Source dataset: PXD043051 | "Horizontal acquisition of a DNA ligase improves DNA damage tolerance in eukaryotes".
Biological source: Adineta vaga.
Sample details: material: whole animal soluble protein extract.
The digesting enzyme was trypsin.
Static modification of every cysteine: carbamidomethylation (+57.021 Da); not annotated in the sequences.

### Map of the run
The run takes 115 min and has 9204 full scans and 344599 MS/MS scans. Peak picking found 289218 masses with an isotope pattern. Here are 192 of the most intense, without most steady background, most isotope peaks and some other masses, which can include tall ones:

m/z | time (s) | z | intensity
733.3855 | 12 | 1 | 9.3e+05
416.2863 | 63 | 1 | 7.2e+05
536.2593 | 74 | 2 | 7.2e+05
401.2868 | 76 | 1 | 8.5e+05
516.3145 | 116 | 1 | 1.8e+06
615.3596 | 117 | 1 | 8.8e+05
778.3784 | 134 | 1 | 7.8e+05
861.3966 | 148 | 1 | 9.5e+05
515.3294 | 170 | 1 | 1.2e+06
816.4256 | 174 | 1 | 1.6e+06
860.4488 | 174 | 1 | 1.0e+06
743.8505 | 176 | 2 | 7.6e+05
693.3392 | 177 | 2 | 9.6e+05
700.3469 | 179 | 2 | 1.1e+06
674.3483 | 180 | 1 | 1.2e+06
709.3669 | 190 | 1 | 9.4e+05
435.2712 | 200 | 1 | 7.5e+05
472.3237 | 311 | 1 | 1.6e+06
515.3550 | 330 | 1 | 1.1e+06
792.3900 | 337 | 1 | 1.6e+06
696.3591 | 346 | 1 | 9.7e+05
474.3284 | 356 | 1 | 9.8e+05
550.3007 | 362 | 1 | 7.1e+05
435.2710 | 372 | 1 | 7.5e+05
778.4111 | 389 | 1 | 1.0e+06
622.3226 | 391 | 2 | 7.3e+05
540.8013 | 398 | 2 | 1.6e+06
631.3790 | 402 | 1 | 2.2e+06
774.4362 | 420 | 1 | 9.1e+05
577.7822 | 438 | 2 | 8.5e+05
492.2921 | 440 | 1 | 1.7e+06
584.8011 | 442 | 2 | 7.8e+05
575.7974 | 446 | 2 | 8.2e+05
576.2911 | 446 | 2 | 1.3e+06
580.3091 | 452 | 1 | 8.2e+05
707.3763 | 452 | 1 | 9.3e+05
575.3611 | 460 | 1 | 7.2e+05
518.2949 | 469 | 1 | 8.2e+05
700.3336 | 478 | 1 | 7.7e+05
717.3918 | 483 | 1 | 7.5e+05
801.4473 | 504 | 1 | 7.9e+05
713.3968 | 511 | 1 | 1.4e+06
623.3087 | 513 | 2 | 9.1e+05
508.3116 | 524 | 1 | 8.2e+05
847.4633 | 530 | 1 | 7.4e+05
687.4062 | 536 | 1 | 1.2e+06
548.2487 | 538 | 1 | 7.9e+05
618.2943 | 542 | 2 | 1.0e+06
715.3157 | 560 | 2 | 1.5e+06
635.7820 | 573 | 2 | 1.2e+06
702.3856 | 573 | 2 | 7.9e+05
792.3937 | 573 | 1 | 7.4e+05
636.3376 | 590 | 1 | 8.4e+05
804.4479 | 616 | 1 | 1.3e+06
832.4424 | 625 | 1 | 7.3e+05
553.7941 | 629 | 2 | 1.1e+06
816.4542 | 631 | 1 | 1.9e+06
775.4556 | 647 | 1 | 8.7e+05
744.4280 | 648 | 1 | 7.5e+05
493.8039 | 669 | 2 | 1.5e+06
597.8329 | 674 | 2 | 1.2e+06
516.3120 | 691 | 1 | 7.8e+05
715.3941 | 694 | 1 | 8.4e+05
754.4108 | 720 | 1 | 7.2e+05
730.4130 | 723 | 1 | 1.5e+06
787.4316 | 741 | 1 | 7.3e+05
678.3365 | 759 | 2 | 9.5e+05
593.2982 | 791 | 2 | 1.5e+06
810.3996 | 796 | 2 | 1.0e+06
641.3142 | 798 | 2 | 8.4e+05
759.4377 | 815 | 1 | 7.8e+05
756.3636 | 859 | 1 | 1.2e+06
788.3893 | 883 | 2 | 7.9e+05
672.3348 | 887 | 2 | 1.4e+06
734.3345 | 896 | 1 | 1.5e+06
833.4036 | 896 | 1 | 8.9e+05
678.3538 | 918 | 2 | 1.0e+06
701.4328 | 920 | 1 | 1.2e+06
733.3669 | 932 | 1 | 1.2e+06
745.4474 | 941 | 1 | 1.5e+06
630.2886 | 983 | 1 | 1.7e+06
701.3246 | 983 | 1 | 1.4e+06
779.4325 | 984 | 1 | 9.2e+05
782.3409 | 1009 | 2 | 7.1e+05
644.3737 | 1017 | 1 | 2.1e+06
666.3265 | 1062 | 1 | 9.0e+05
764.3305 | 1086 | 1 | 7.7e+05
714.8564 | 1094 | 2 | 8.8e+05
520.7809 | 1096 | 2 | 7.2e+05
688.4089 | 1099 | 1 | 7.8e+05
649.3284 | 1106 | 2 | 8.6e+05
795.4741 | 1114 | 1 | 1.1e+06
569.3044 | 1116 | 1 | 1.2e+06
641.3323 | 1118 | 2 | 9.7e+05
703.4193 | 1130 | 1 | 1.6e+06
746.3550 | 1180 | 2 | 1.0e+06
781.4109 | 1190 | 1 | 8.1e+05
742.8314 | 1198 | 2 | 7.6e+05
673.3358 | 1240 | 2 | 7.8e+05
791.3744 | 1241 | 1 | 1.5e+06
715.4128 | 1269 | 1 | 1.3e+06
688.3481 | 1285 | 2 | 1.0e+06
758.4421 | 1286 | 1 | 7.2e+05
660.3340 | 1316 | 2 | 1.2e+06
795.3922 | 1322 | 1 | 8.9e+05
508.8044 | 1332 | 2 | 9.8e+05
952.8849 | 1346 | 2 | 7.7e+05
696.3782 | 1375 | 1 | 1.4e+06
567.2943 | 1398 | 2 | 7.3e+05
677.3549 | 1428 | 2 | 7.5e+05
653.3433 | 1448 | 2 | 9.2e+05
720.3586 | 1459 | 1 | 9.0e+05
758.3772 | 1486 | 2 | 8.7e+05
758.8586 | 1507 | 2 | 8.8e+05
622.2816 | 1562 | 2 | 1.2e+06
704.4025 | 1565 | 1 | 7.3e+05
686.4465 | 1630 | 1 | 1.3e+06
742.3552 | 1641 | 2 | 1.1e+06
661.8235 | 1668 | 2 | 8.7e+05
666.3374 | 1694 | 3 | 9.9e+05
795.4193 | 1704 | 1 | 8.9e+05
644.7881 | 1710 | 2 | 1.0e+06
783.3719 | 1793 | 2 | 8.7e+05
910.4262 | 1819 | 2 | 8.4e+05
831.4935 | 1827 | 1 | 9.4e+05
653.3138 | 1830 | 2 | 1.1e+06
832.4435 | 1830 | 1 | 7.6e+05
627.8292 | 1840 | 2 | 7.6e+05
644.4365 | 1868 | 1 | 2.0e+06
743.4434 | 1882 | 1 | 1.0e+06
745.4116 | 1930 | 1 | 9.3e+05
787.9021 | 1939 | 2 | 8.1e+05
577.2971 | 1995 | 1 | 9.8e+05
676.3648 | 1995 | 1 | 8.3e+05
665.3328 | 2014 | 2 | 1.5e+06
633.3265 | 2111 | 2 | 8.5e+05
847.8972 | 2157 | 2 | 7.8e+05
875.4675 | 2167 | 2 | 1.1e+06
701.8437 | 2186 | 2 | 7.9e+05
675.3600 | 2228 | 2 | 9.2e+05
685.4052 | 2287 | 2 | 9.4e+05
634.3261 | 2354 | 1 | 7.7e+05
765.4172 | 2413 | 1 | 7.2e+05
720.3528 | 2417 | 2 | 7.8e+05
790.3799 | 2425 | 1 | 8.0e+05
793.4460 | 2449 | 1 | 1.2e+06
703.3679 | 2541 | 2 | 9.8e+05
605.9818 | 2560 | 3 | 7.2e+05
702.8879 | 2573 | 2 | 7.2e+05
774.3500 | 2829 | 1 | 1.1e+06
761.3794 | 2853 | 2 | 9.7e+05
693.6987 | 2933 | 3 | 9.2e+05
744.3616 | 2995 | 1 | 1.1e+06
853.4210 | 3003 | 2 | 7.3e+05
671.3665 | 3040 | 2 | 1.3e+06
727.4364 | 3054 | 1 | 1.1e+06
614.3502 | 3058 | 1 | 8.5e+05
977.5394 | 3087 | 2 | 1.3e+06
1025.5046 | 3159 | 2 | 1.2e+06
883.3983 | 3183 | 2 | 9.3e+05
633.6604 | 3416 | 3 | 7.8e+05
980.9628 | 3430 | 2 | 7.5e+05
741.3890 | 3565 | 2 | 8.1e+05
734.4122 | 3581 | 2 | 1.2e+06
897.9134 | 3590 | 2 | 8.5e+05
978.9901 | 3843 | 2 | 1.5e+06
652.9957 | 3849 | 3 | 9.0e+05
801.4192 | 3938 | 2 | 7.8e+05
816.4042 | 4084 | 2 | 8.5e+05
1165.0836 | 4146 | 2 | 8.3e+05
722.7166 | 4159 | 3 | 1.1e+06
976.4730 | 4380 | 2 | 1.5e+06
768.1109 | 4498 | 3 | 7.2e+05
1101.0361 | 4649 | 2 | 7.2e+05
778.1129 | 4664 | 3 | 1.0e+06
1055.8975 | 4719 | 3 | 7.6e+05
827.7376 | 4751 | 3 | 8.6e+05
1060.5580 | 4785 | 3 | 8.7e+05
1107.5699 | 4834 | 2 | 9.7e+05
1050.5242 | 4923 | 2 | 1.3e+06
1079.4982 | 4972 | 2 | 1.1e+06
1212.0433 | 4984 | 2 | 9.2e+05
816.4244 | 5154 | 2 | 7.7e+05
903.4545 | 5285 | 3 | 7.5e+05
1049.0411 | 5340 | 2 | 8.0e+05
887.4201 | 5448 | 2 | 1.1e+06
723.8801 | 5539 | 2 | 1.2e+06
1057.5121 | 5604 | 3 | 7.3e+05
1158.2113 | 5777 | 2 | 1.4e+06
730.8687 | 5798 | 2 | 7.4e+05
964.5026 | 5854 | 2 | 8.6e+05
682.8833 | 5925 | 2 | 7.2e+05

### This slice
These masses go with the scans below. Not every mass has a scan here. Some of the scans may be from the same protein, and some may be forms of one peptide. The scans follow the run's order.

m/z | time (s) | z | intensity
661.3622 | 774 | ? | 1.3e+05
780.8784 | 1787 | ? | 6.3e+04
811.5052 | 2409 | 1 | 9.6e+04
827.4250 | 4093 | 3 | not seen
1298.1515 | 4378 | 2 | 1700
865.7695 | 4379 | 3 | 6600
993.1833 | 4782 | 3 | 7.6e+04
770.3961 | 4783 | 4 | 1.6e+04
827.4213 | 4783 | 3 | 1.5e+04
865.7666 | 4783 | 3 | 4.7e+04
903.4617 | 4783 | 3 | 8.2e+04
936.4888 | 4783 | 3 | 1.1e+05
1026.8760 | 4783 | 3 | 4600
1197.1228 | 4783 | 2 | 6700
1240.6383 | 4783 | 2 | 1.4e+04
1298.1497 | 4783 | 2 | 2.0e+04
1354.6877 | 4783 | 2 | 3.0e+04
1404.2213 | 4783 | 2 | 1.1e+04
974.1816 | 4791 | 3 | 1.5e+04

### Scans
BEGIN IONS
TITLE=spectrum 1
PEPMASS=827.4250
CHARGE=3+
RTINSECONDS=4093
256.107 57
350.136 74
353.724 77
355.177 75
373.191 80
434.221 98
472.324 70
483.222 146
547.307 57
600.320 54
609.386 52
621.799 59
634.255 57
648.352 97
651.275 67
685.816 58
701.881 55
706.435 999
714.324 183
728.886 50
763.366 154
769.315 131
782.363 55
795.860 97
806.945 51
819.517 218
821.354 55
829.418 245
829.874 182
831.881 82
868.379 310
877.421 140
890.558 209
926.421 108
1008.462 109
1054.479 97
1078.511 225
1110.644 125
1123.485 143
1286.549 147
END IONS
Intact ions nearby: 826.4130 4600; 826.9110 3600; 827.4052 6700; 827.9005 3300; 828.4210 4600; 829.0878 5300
Proposed sequence: SGDGVTHDVPIYEGYALPHAILR (confidence 99%)
Protein: Actin (EDS130_LOCUS10977, A0A814A413, Adineta ricciae)
Peak identities: y4 472.32; y5 609.39; y6 706.44; y6^2 353.72; y7 819.52; y8 890.56; y10 1110.64; y12^2 701.88; y14^2 806.95; b8 769.32; b9 868.38; b10^2 483.22; b11 1078.51; b13^2 685.82; b14^2 714.32; b15^2 795.86; y10-NH3^2 547.31; internal-YEG 350.14

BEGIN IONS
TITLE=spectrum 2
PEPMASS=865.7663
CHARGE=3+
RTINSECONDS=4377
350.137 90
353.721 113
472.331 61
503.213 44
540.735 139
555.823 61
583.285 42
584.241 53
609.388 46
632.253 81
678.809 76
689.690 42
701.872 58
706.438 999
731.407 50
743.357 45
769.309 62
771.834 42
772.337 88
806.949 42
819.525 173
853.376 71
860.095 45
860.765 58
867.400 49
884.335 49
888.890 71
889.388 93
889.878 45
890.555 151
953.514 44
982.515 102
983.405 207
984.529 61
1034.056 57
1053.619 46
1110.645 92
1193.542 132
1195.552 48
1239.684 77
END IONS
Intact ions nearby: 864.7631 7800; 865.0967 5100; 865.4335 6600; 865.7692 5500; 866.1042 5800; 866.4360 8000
Relative to scan 1, this peptide measures about 115.02 Da heavier. The peaks in common include scan 1's y5, y6, y6^2, y7, y8, y10, y12^2 and y14^2. Moved by the same mass, divided by the ion's charge: scan 1's b8 to 884.34 (b9 here), b9 to 983.41 (b10 here), b10^2 to 540.74 (b11^2 here), b11 to 1193.54 (b12 here), b14^2 to 771.83 (b15^2 here).
Proposed sequence: DSGDGVTHDVPIYEGYALPHAILR (confidence 99%)
Protein: Actin (EDS130_LOCUS10977, A0A814A413, Adineta ricciae)
Peak identities: y4 472.33; y5 609.39; y6 706.44; y6^2 353.72; y7 819.53; y8 890.56; y9 1053.62; y10 1110.65; y10^2 555.82; y11 1239.68; y12^2 701.87; y14^2 806.95; y17^2 982.52; b7 632.25; b8 769.31; b9 884.34; b10 983.41; b11^2 540.74; b12 1193.54; b13^2 678.81; b15^2 771.83; b16^2 853.38; b17^2 888.89; parent-NH3^3 860.10; internal-YEG 350.14; b17^2 M+1 889.39

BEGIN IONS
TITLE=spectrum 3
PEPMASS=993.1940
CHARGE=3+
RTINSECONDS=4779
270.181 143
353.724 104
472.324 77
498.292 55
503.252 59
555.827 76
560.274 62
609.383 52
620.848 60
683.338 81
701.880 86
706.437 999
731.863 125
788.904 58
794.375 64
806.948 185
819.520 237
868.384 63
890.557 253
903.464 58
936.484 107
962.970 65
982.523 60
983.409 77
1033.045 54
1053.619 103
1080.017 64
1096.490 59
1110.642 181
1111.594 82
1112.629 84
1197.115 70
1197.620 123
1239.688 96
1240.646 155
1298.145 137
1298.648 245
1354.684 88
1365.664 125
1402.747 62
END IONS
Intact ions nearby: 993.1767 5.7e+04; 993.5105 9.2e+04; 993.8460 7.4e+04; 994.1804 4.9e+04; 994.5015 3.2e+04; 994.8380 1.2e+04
Against scan 2, the neutral mass is about 382.28 Da heavier. Recurring here: scan 2's y8, y9, y10, y10^2, y11, y12^2, y14^2 and y17^2. Shifted by that mass, divided by the ion's charge: that scan's b10 to 1365.66 (b14 here), b11^2 to 731.86 (b15^2 here), b15^2 to 962.97 (b19^2 here), b17^2 to 1080.02 (b21^2 here).
Proposed sequence: GIVLDSGDGVTHDVPIYEGYALPHAILR (confidence 99%)
Protein: Actin (EDS130_LOCUS10977, A0A814A413, Adineta ricciae)
Peak identities: y4 472.32; y5 609.38; y6 706.44; y6^2 353.72; y7 819.52; y8 890.56; y9 1053.62; y10 1110.64; y10^2 555.83; y11 1239.69; y12 1402.75; y12^2 701.88; y14^2 806.95; y17^2 982.52; y18^2 1033.05; y22^2 1197.12; y24^2 1298.15; y25^2 1354.68; y25^3 903.46; y26^3 936.48; b3 270.18; b5 498.29; b14 1365.66; b14^2 683.34; b15^2 731.86; b19^2 962.97; b21^2 1080.02; internal-PIYE 503.25; internal-PIYEG 560.27; y22^2 M+1 1197.62; y24^2 M+1 1298.65

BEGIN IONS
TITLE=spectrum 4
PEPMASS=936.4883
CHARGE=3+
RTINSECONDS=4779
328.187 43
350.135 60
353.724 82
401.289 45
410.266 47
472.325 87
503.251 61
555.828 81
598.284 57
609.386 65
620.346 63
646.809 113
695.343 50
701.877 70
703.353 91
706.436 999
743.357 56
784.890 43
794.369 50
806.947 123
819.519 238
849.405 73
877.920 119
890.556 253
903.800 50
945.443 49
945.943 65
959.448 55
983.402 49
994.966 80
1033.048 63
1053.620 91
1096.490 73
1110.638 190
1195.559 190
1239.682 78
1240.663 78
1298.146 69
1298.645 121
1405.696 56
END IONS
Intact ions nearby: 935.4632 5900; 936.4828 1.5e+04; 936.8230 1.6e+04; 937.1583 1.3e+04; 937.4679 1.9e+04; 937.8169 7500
Relative to scan 3, this peptide measures about 170.12 Da lighter. The two peak together, so the shorter may have broken off the longer in the ion source. The peaks in common include that scan's y9, y10, y10^2, y11, y12^2, y14^2, y18^2 and y24^2. Moved by the same mass, divided by the ion's charge: that scan's b14 to 1195.56 (b12 here), b14^2 to 598.28 (b12^2 here), b15^2 to 646.81 (b13^2 here), b19^2 to 877.92 (b17^2 here), b21^2 to 994.97 (b19^2 here).
Proposed sequence: VLDSGDGVTHDVPIYEGYALPHAILR (confidence 99%)
Protein: Actin (EDS130_LOCUS10977, A0A814A413, Adineta ricciae)
Peak identities: y3 401.29; y4 472.33; y5 609.39; y6 706.44; y6^2 353.72; y7 819.52; y7^2 410.27; y8 890.56; y9 1053.62; y10 1110.64; y10^2 555.83; y11 1239.68; y11^2 620.35; y12^2 701.88; y14^2 806.95; y18^2 1033.05; y24^2 1298.15; b3 328.19; b8 743.36; b11 1096.49; b12 1195.56; b12^2 598.28; b13^2 646.81; b14 1405.70; b14^2 703.35; b15^2 784.89; b16^2 849.41; b17^2 877.92; b18^2 959.45; b19^2 994.97; internal-YEG 350.14; internal-PIYE 503.25; y24^2 M+1 1298.65

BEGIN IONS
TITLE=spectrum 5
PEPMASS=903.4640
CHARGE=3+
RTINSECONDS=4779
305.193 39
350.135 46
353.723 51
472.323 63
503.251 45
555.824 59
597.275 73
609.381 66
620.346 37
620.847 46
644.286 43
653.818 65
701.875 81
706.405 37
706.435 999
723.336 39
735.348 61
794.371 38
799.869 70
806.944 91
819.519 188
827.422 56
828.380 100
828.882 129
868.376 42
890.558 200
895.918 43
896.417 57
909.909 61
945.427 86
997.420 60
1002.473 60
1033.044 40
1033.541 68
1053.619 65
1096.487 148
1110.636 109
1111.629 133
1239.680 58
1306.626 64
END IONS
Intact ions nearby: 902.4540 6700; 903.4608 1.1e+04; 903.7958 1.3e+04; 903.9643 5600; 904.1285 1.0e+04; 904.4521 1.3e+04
Against scan 4, this peptide measures about 99.07 Da lighter. The two peak together, so the shorter may have broken off the longer in the ion source. The peaks in common include scan 4's y9, y10, y10^2, y11, y11^2, y12^2, y14^2 and y18^2. Moved by the same mass, divided by the ion's charge: that scan's b8 to 644.29 (b7 here), b11 to 997.42 (b10 here), b12 to 1096.49 (b11 here), b13^2 to 597.28 (b12^2 here), b14 to 1306.63 (b13 here).
Proposed sequence: LDSGDGVTHDVPIYEGYALPHAILR (confidence 99%)
Protein: Actin (EDS130_LOCUS10977, A0A814A413, Adineta ricciae)
Peak identities: y4 472.32; y5 609.38; y5^2 305.19; y6 706.44; y6^2 353.72; y7 819.52; y8 890.56; y9 1053.62; y10 1110.64; y10^2 555.82; y11 1239.68; y11^2 620.35; y12^2 701.88; y14^2 806.94; y18^2 1033.04; y23^3 827.42; b7 644.29; b10 997.42; b11 1096.49; b12^2 597.28; b13 1306.63; b13^2 653.82; b14^2 735.35; b15^2 799.87; b16^2 828.38; b17^2 909.91; b18^2 945.43; internal-YEG 350.14; internal-PIYE 503.25; internal-PIYEGY 723.34; y11^2 M+1 620.85; b16^2 M+1 828.88; y18^2 M+1 1033.54

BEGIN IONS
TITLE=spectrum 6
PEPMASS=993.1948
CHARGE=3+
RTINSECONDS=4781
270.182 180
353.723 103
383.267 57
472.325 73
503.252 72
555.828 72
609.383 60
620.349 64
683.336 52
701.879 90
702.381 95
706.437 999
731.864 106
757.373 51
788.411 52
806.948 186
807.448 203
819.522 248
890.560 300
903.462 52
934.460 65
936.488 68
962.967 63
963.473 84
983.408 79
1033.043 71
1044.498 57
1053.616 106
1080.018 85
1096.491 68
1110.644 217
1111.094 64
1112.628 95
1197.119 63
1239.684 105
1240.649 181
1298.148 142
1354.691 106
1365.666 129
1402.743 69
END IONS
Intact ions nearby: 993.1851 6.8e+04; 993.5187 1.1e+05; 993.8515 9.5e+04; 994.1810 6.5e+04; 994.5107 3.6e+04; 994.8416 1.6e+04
The same precursor as scan 3 and at about the same time. Shared peaks include that scan's y12^2, y14^2, y18^2, y22^2, y24^2, y25^2, y25^3 and y26^3.
Proposed sequence: GIVLDSGDGVTHDVPIYEGYALPHAILR (confidence 99%)
Protein: Actin (EDS130_LOCUS10977, A0A814A413, Adineta ricciae)
Peak identities: y4 472.33; y5 609.38; y6 706.44; y6^2 353.72; y7 819.52; y8 890.56; y9 1053.62; y10 1110.64; y10^2 555.83; y11 1239.68; y11^2 620.35; y12 1402.74; y12^2 701.88; y14^2 806.95; y18^2 1033.04; y20^2 1111.09; y22^2 1197.12; y24^2 1298.15; y25^2 1354.69; y25^3 903.46; y26^3 936.49; b3 270.18; b4 383.27; b8 757.37; b14 1365.67; b14^2 683.34; b15^2 731.86; b16^2 788.41; b18^2 934.46; b19^2 962.97; b20^2 1044.50; b21^2 1080.02; internal-PIYE 503.25; y12^2 M+1 702.38; y14^2 M+1 807.45; b19^2 M+1 963.47

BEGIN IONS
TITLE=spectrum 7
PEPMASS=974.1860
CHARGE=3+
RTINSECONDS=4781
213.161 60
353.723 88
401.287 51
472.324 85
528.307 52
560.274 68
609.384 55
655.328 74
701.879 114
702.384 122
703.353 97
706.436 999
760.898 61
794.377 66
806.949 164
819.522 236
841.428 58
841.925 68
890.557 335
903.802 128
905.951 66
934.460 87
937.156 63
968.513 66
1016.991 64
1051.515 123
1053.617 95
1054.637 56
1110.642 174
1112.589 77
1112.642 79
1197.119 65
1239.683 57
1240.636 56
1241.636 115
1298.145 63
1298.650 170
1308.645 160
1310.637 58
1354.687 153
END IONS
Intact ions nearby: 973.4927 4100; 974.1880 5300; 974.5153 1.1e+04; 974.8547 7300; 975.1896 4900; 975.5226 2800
Against scan 3, this peptide measures about 57.02 Da lighter. Recurring here: scan 3's y9, y10, y11, y12^2, y14^2, y22^2, y24^2 and y25^2. Moved by the same mass, divided by the ion's charge: scan 3's b3 to 213.16 (b2 here), b14 to 1308.65 (b13 here), b15^2 to 703.35 (b14^2 here), b19^2 to 934.46 (b18^2 here), b21^2 to 1051.52 (b20^2 here).
Proposed sequence: IVLDSGDGVTHDVPIYEGYALPHAILR (confidence 99%)
Protein: Actin (EDS130_LOCUS10977, A0A814A413, Adineta ricciae)
Peak identities: y3 401.29; y4 472.32; y5 609.38; y6 706.44; y6^2 353.72; y7 819.52; y8 890.56; y9 1053.62; y10 1110.64; y11 1239.68; y12^2 701.88; y14^2 806.95; y22^2 1197.12; y23^2 1240.64; y24^2 1298.15; y25^2 1354.69; b2 213.16; b5 528.31; b13 1308.65; b14^2 703.35; b16^2 841.43; b17^2 905.95; b18^2 934.46; b20^2 1051.52; parent-NH3^3 968.51; internal-PIYEG 560.27; y12^2 M+1 702.38; b16^2 M+1 841.93; y24^2 M+1 1298.65

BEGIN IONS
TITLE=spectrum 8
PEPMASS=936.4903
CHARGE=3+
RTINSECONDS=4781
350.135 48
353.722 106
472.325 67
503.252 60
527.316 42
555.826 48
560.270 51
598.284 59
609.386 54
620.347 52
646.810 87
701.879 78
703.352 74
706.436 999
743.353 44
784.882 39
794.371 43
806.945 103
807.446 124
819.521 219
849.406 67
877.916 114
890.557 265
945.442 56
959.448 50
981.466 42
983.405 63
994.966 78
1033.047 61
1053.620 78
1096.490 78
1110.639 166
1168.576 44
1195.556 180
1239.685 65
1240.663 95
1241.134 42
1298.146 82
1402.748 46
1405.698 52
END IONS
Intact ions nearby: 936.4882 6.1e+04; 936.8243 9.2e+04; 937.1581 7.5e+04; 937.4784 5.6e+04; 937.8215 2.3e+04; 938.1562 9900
The same precursor as scan 4 and at about the same time. Recurring here: that scan's y10, y10^2, y11, y11^2, y12^2, y14^2, y18^2 and y24^2.
Proposed sequence: VLDSGDGVTHDVPIYEGYALPHAILR (confidence 99%)
Protein: Actin (EDS130_LOCUS10977, A0A814A413, Adineta ricciae)
Peak identities: y4 472.33; y5 609.39; y6 706.44; y6^2 353.72; y7 819.52; y8 890.56; y9 1053.62; y9^2 527.32; y10 1110.64; y10^2 555.83; y11 1239.69; y11^2 620.35; y12 1402.75; y12^2 701.88; y14^2 806.95; y18^2 1033.05; y24^2 1298.15; b8 743.35; b10 981.47; b11 1096.49; b12 1195.56; b12^2 598.28; b13^2 646.81; b14 1405.70; b14^2 703.35; b15^2 784.88; b16^2 849.41; b17^2 877.92; b18^2 959.45; b19^2 994.97; internal-YEG 350.14; internal-PIYE 503.25; internal-PIYEG 560.27; y14^2 M+1 807.45

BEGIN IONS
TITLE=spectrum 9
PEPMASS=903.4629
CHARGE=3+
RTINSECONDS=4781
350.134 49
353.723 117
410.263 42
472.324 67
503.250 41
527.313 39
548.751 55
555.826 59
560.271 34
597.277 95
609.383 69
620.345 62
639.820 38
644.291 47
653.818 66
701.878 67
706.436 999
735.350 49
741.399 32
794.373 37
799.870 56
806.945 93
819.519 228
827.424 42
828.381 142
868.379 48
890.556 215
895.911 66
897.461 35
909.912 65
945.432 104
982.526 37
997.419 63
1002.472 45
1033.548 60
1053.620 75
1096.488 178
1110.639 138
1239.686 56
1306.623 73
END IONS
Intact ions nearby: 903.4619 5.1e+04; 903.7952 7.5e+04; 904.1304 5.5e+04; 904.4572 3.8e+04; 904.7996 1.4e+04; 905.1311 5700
Same precursor as scan 5 and at about the same time. Recurring here: scan 5's y9, y10, y10^2, y11, y11^2, y12^2, y14^2 and y23^3.
Proposed sequence: LDSGDGVTHDVPIYEGYALPHAILR (confidence 99%)
Protein: Actin (EDS130_LOCUS10977, A0A814A413, Adineta ricciae)
Peak identities: y4 472.32; y5 609.38; y6 706.44; y6^2 353.72; y7 819.52; y7^2 410.26; y8 890.56; y9 1053.62; y9^2 527.31; y10 1110.64; y10^2 555.83; y11 1239.69; y11^2 620.35; y12^2 701.88; y14^2 806.95; y17^2 982.53; y23^3 827.42; b7 644.29; b10 997.42; b11 1096.49; b11^2 548.75; b12^2 597.28; b13 1306.62; b13^2 653.82; b14^2 735.35; b15^2 799.87; b16^2 828.38; b17^2 909.91; b18^2 945.43; parent-H2O^3 897.46; internal-YEG 350.13; internal-PIYE 503.25; internal-PIYEG 560.27

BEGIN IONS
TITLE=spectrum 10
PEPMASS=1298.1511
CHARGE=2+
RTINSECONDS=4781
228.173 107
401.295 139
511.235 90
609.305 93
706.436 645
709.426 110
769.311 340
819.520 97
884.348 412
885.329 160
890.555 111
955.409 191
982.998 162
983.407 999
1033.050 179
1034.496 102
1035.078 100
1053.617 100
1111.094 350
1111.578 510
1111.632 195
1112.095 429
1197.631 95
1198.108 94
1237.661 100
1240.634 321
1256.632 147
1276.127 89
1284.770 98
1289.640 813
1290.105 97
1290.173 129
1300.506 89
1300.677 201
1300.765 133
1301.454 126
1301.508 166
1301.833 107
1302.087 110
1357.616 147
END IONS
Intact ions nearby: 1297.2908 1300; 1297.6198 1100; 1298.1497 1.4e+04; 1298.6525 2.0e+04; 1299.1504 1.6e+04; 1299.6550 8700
The same neutral mass as scan 2, at another charge, but 7 min later. Shared peaks include scan 2's b8, b10, y6, y7, y8 and y9.
Proposed sequence: DSGDGVTHDVPIYEGYALPHAILR (confidence 90%)
Protein: Actin (EDS130_LOCUS10977, A0A814A413, Adineta ricciae)
Peak identities: y6 706.44; y7 819.52; y8 890.56; y9 1053.62; y18^2 1033.05; y20^2 1111.09; y23^2 1240.63; b8 769.31; b10 983.41; a10 955.41; parent-NH3^2 1289.64

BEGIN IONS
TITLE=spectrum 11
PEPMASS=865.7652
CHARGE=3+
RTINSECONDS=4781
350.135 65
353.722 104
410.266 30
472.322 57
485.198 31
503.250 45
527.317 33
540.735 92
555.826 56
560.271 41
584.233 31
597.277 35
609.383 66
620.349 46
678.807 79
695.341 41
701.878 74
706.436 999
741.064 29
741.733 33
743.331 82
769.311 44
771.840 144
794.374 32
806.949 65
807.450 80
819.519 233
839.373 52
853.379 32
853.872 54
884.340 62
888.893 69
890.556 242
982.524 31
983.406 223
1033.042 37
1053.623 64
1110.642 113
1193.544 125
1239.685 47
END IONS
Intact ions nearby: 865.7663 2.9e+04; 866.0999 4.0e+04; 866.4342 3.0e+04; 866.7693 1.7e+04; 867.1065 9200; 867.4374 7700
Same precursor as scan 2, but 7 min later. Shared peaks include that scan's y8, y9, y10, y10^2, y11, y12^2, y14^2 and y17^2.
Proposed sequence: DSGDGVTHDVPIYEGYALPHAILR (confidence 99%)
Protein: Actin (EDS130_LOCUS10977, A0A814A413, Adineta ricciae)
Peak identities: y4 472.32; y5 609.38; y6 706.44; y6^2 353.72; y7 819.52; y7^2 410.27; y8 890.56; y9 1053.62; y9^2 527.32; y10 1110.64; y10^2 555.83; y11 1239.69; y11^2 620.35; y12^2 701.88; y14^2 806.95; y17^2 982.52; y18^2 1033.04; b8 769.31; b9 884.34; b10 983.41; b11^2 540.74; b12 1193.54; b12^2 597.28; b13^2 678.81; b14^2 743.33; b15^2 771.84; b16^2 853.38; b17^2 888.89; internal-YEG 350.14; internal-PIYE 503.25; internal-PIYEG 560.27; y14^2 M+1 807.45

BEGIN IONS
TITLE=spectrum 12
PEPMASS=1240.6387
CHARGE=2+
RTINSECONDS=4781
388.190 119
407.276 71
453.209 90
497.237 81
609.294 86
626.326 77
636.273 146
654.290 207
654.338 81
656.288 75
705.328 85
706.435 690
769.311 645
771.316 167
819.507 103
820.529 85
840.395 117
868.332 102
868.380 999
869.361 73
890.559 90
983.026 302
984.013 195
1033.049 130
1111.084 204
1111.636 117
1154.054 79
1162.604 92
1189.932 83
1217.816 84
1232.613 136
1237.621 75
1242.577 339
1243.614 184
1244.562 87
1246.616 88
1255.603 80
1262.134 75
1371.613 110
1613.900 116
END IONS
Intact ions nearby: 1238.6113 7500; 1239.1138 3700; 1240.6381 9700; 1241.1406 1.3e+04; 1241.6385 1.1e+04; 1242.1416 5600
Same neutral mass as scan 1, at another charge, but 11 min later. The peaks in common include scan 1's b8, b9, y6 and y8.
Proposed sequence: SGDGVTHDVPIYEGYALPHAILR (confidence 90%)
Protein: Actin (EDS130_LOCUS10977, A0A814A413, Adineta ricciae)
Peak identities: y6 706.44; y8 890.56; y18^2 1033.05; y20^2 1111.08; b7 654.29; b8 769.31; b9 868.38; b7-H2O 636.27; b14-H2O^2 705.33; internal-VTHD 453.21

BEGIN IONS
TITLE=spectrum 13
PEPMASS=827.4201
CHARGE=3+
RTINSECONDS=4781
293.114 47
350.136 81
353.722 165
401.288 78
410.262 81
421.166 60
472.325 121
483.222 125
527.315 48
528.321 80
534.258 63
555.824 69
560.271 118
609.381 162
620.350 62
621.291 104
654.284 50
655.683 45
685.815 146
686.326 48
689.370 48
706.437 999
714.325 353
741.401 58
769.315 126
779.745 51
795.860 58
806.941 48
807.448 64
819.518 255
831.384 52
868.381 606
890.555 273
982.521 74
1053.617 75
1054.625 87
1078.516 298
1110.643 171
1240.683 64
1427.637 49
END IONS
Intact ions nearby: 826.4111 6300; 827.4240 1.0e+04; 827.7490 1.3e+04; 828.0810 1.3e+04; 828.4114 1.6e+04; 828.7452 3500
Same precursor as scan 1, but 11 min later. The peaks in common include that scan's y4, y5, y6, y6^2, y7, y8, y10 and y14^2.
Proposed sequence: SGDGVTHDVPIYEGYALPHAILR (confidence 99%)
Protein: Actin (EDS130_LOCUS10977, A0A814A413, Adineta ricciae)
Peak identities: y3 401.29; y4 472.33; y5 609.38; y6 706.44; y6^2 353.72; y7 819.52; y7^2 410.26; y8 890.56; y9 1053.62; y9^2 527.32; y10 1110.64; y10^2 555.82; y11^2 620.35; y14^2 806.94; y17^2 982.52; b7 654.28; b8 769.32; b9 868.38; b10^2 483.22; b11 1078.52; b12^2 621.29; b13^2 685.82; b14 1427.64; b14^2 714.33; b15^2 795.86; b16^2 831.38; internal-YE 293.11; internal-YEG 350.14; internal-PIYEG 560.27; y14^2 M+1 807.45; y9 M+1 1054.63

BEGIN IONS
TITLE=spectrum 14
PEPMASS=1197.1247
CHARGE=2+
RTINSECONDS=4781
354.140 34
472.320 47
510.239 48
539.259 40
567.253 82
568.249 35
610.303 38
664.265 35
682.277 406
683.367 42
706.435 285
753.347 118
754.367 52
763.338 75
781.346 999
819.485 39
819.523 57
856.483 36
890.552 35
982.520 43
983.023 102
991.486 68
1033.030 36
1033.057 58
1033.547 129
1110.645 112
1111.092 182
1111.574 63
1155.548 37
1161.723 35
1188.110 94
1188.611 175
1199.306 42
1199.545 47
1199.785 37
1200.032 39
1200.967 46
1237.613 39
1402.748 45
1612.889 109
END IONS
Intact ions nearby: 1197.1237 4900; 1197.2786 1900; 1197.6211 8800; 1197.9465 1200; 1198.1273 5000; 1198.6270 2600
Against scan 13, the neutral mass is about 87.00 Da lighter. The two peak together, so the shorter may have broken off the longer in the ion source. The peaks in common include that scan's y4, y6, y7, y8, y10 and y17^2.
Proposed sequence: GDGVTHDVPIYEGYALPHAILR (confidence 99%)
Protein: Actin (EDS130_LOCUS10977, A0A814A413, Adineta ricciae)
Peak identities: y4 472.32; y6 706.44; y7 819.52; y8 890.55; y10 1110.65; y12 1402.75; y14 1612.89; y15^2 856.48; y17^2 982.52; y18^2 1033.06; y20^2 1111.09; b6 567.25; b7 682.28; b8 781.35; b10 991.49; b7-H2O 664.27; b8-H2O 763.34; a6 539.26; parent-H2O^2 1188.11; parent-NH3^2 1188.61; internal-THD 354.14

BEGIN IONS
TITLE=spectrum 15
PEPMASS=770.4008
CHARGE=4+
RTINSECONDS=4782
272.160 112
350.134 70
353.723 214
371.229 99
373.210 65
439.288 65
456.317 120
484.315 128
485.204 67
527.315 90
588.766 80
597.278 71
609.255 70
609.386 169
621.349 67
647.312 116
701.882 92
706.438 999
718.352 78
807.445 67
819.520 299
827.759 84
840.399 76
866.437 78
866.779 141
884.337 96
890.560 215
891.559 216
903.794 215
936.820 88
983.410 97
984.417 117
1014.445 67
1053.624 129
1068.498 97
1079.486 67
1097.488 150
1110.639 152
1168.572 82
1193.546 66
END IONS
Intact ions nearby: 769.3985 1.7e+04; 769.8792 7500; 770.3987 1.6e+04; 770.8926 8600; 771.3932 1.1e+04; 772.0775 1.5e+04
Against scan 6, this peptide measures about 101.01 Da heavier. The two peak together, so the shorter may have broken off the longer in the ion source. Shared peaks include that scan's y5, y6, y6^2, y7, y8, y9, y10 and y12^2.
Proposed sequence: TGIVLDSGDGVTHDVPIYEGYALPHAILR (confidence 90%)
Protein: Actin (EDS130_LOCUS10977, A0A814A413, Adineta ricciae)
Peak identities: y5 609.39; y6 706.44; y6^2 353.72; y7 819.52; y8 890.56; y9 1053.62; y9^2 527.32; y10 1110.64; y12^2 701.88; b3 272.16; b4 371.23; b5 484.32; a5 456.32; internal-YEG 350.13; y8 M+1 891.56

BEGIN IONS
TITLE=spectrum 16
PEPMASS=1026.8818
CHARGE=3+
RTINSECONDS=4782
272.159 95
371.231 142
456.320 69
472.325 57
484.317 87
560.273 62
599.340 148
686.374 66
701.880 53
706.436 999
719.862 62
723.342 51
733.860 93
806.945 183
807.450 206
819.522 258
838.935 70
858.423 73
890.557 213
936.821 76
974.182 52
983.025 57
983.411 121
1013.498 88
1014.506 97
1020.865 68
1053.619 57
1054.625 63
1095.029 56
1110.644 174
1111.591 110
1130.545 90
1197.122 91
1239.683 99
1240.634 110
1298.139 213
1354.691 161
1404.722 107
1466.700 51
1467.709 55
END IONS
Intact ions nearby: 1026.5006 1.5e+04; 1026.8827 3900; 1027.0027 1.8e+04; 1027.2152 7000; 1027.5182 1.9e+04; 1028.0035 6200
Same neutral mass as scan 15, at another charge and at about the same time. The peaks in common include that scan's b4, b5, y6, y7, y8, y9, y10 and y12^2.
Proposed sequence: TGIVLDSGDGVTHDVPIYEGYALPHAILR (confidence 90%)
Protein: Actin (EDS130_LOCUS10977, A0A814A413, Adineta ricciae)
Peak identities: y4 472.33; y6 706.44; y7 819.52; y8 890.56; y9 1053.62; y10 1110.64; y11 1239.68; y12^2 701.88; y14^2 806.95; y22^2 1197.12; y23^2 1240.63; y24^2 1298.14; y25^2 1354.69; y27^3 974.18; b3 272.16; b4 371.23; b5 484.32; b6 599.34; b7 686.37; b9 858.42; b11 1014.51; b15 1466.70; b15^2 733.86; b17^2 838.94; b20^2 1013.50; b21^2 1095.03; b22^2 1130.55; a5 456.32; parent-H2O^3 1020.87; internal-PIYEG 560.27; y14^2 M+1 807.45; y9 M+1 1054.63; b15 M+1 1467.71

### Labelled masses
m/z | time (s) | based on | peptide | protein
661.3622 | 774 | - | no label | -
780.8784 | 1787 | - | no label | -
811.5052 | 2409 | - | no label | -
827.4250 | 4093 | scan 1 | SGDGVTHDVPIYEGYALPHAILR | Actin (A0A814A413)
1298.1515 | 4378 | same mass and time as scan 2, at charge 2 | DSGDGVTHDVPIYEGYALPHAILR | Actin (A0A814A413)
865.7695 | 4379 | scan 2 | DSGDGVTHDVPIYEGYALPHAILR | Actin (A0A814A413)
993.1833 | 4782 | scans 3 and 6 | GIVLDSGDGVTHDVPIYEGYALPHAILR | Actin (A0A814A413)
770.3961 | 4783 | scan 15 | TGIVLDSGDGVTHDVPIYEGYALPHAILR | Actin (A0A814A413)
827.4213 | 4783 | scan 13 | SGDGVTHDVPIYEGYALPHAILR | Actin (A0A814A413)
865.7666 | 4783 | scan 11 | DSGDGVTHDVPIYEGYALPHAILR | Actin (A0A814A413)
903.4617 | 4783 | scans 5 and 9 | LDSGDGVTHDVPIYEGYALPHAILR | Actin (A0A814A413)
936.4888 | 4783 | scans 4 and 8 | VLDSGDGVTHDVPIYEGYALPHAILR | Actin (A0A814A413)
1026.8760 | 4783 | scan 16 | TGIVLDSGDGVTHDVPIYEGYALPHAILR | Actin (A0A814A413)
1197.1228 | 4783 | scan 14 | GDGVTHDVPIYEGYALPHAILR | Actin (A0A814A413)
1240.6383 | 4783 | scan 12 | SGDGVTHDVPIYEGYALPHAILR | Actin (A0A814A413)
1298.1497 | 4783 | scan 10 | DSGDGVTHDVPIYEGYALPHAILR | Actin (A0A814A413)
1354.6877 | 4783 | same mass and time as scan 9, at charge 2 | LDSGDGVTHDVPIYEGYALPHAILR | Actin (A0A814A413)
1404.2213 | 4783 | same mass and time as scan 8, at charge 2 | VLDSGDGVTHDVPIYEGYALPHAILR | Actin (A0A814A413)
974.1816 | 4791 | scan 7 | IVLDSGDGVTHDVPIYEGYALPHAILR | Actin (A0A814A413)

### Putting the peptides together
- Scans 1, 2, 3, 4, 5, 6, 7, 8, 9, 10, 11, 12, 13, 14, 15 and 16: 8 peptides of Actin (EDS130_LOCUS10977, A0A814A413, Adineta ricciae). These scans cover residues 150-178 of its 376 residues.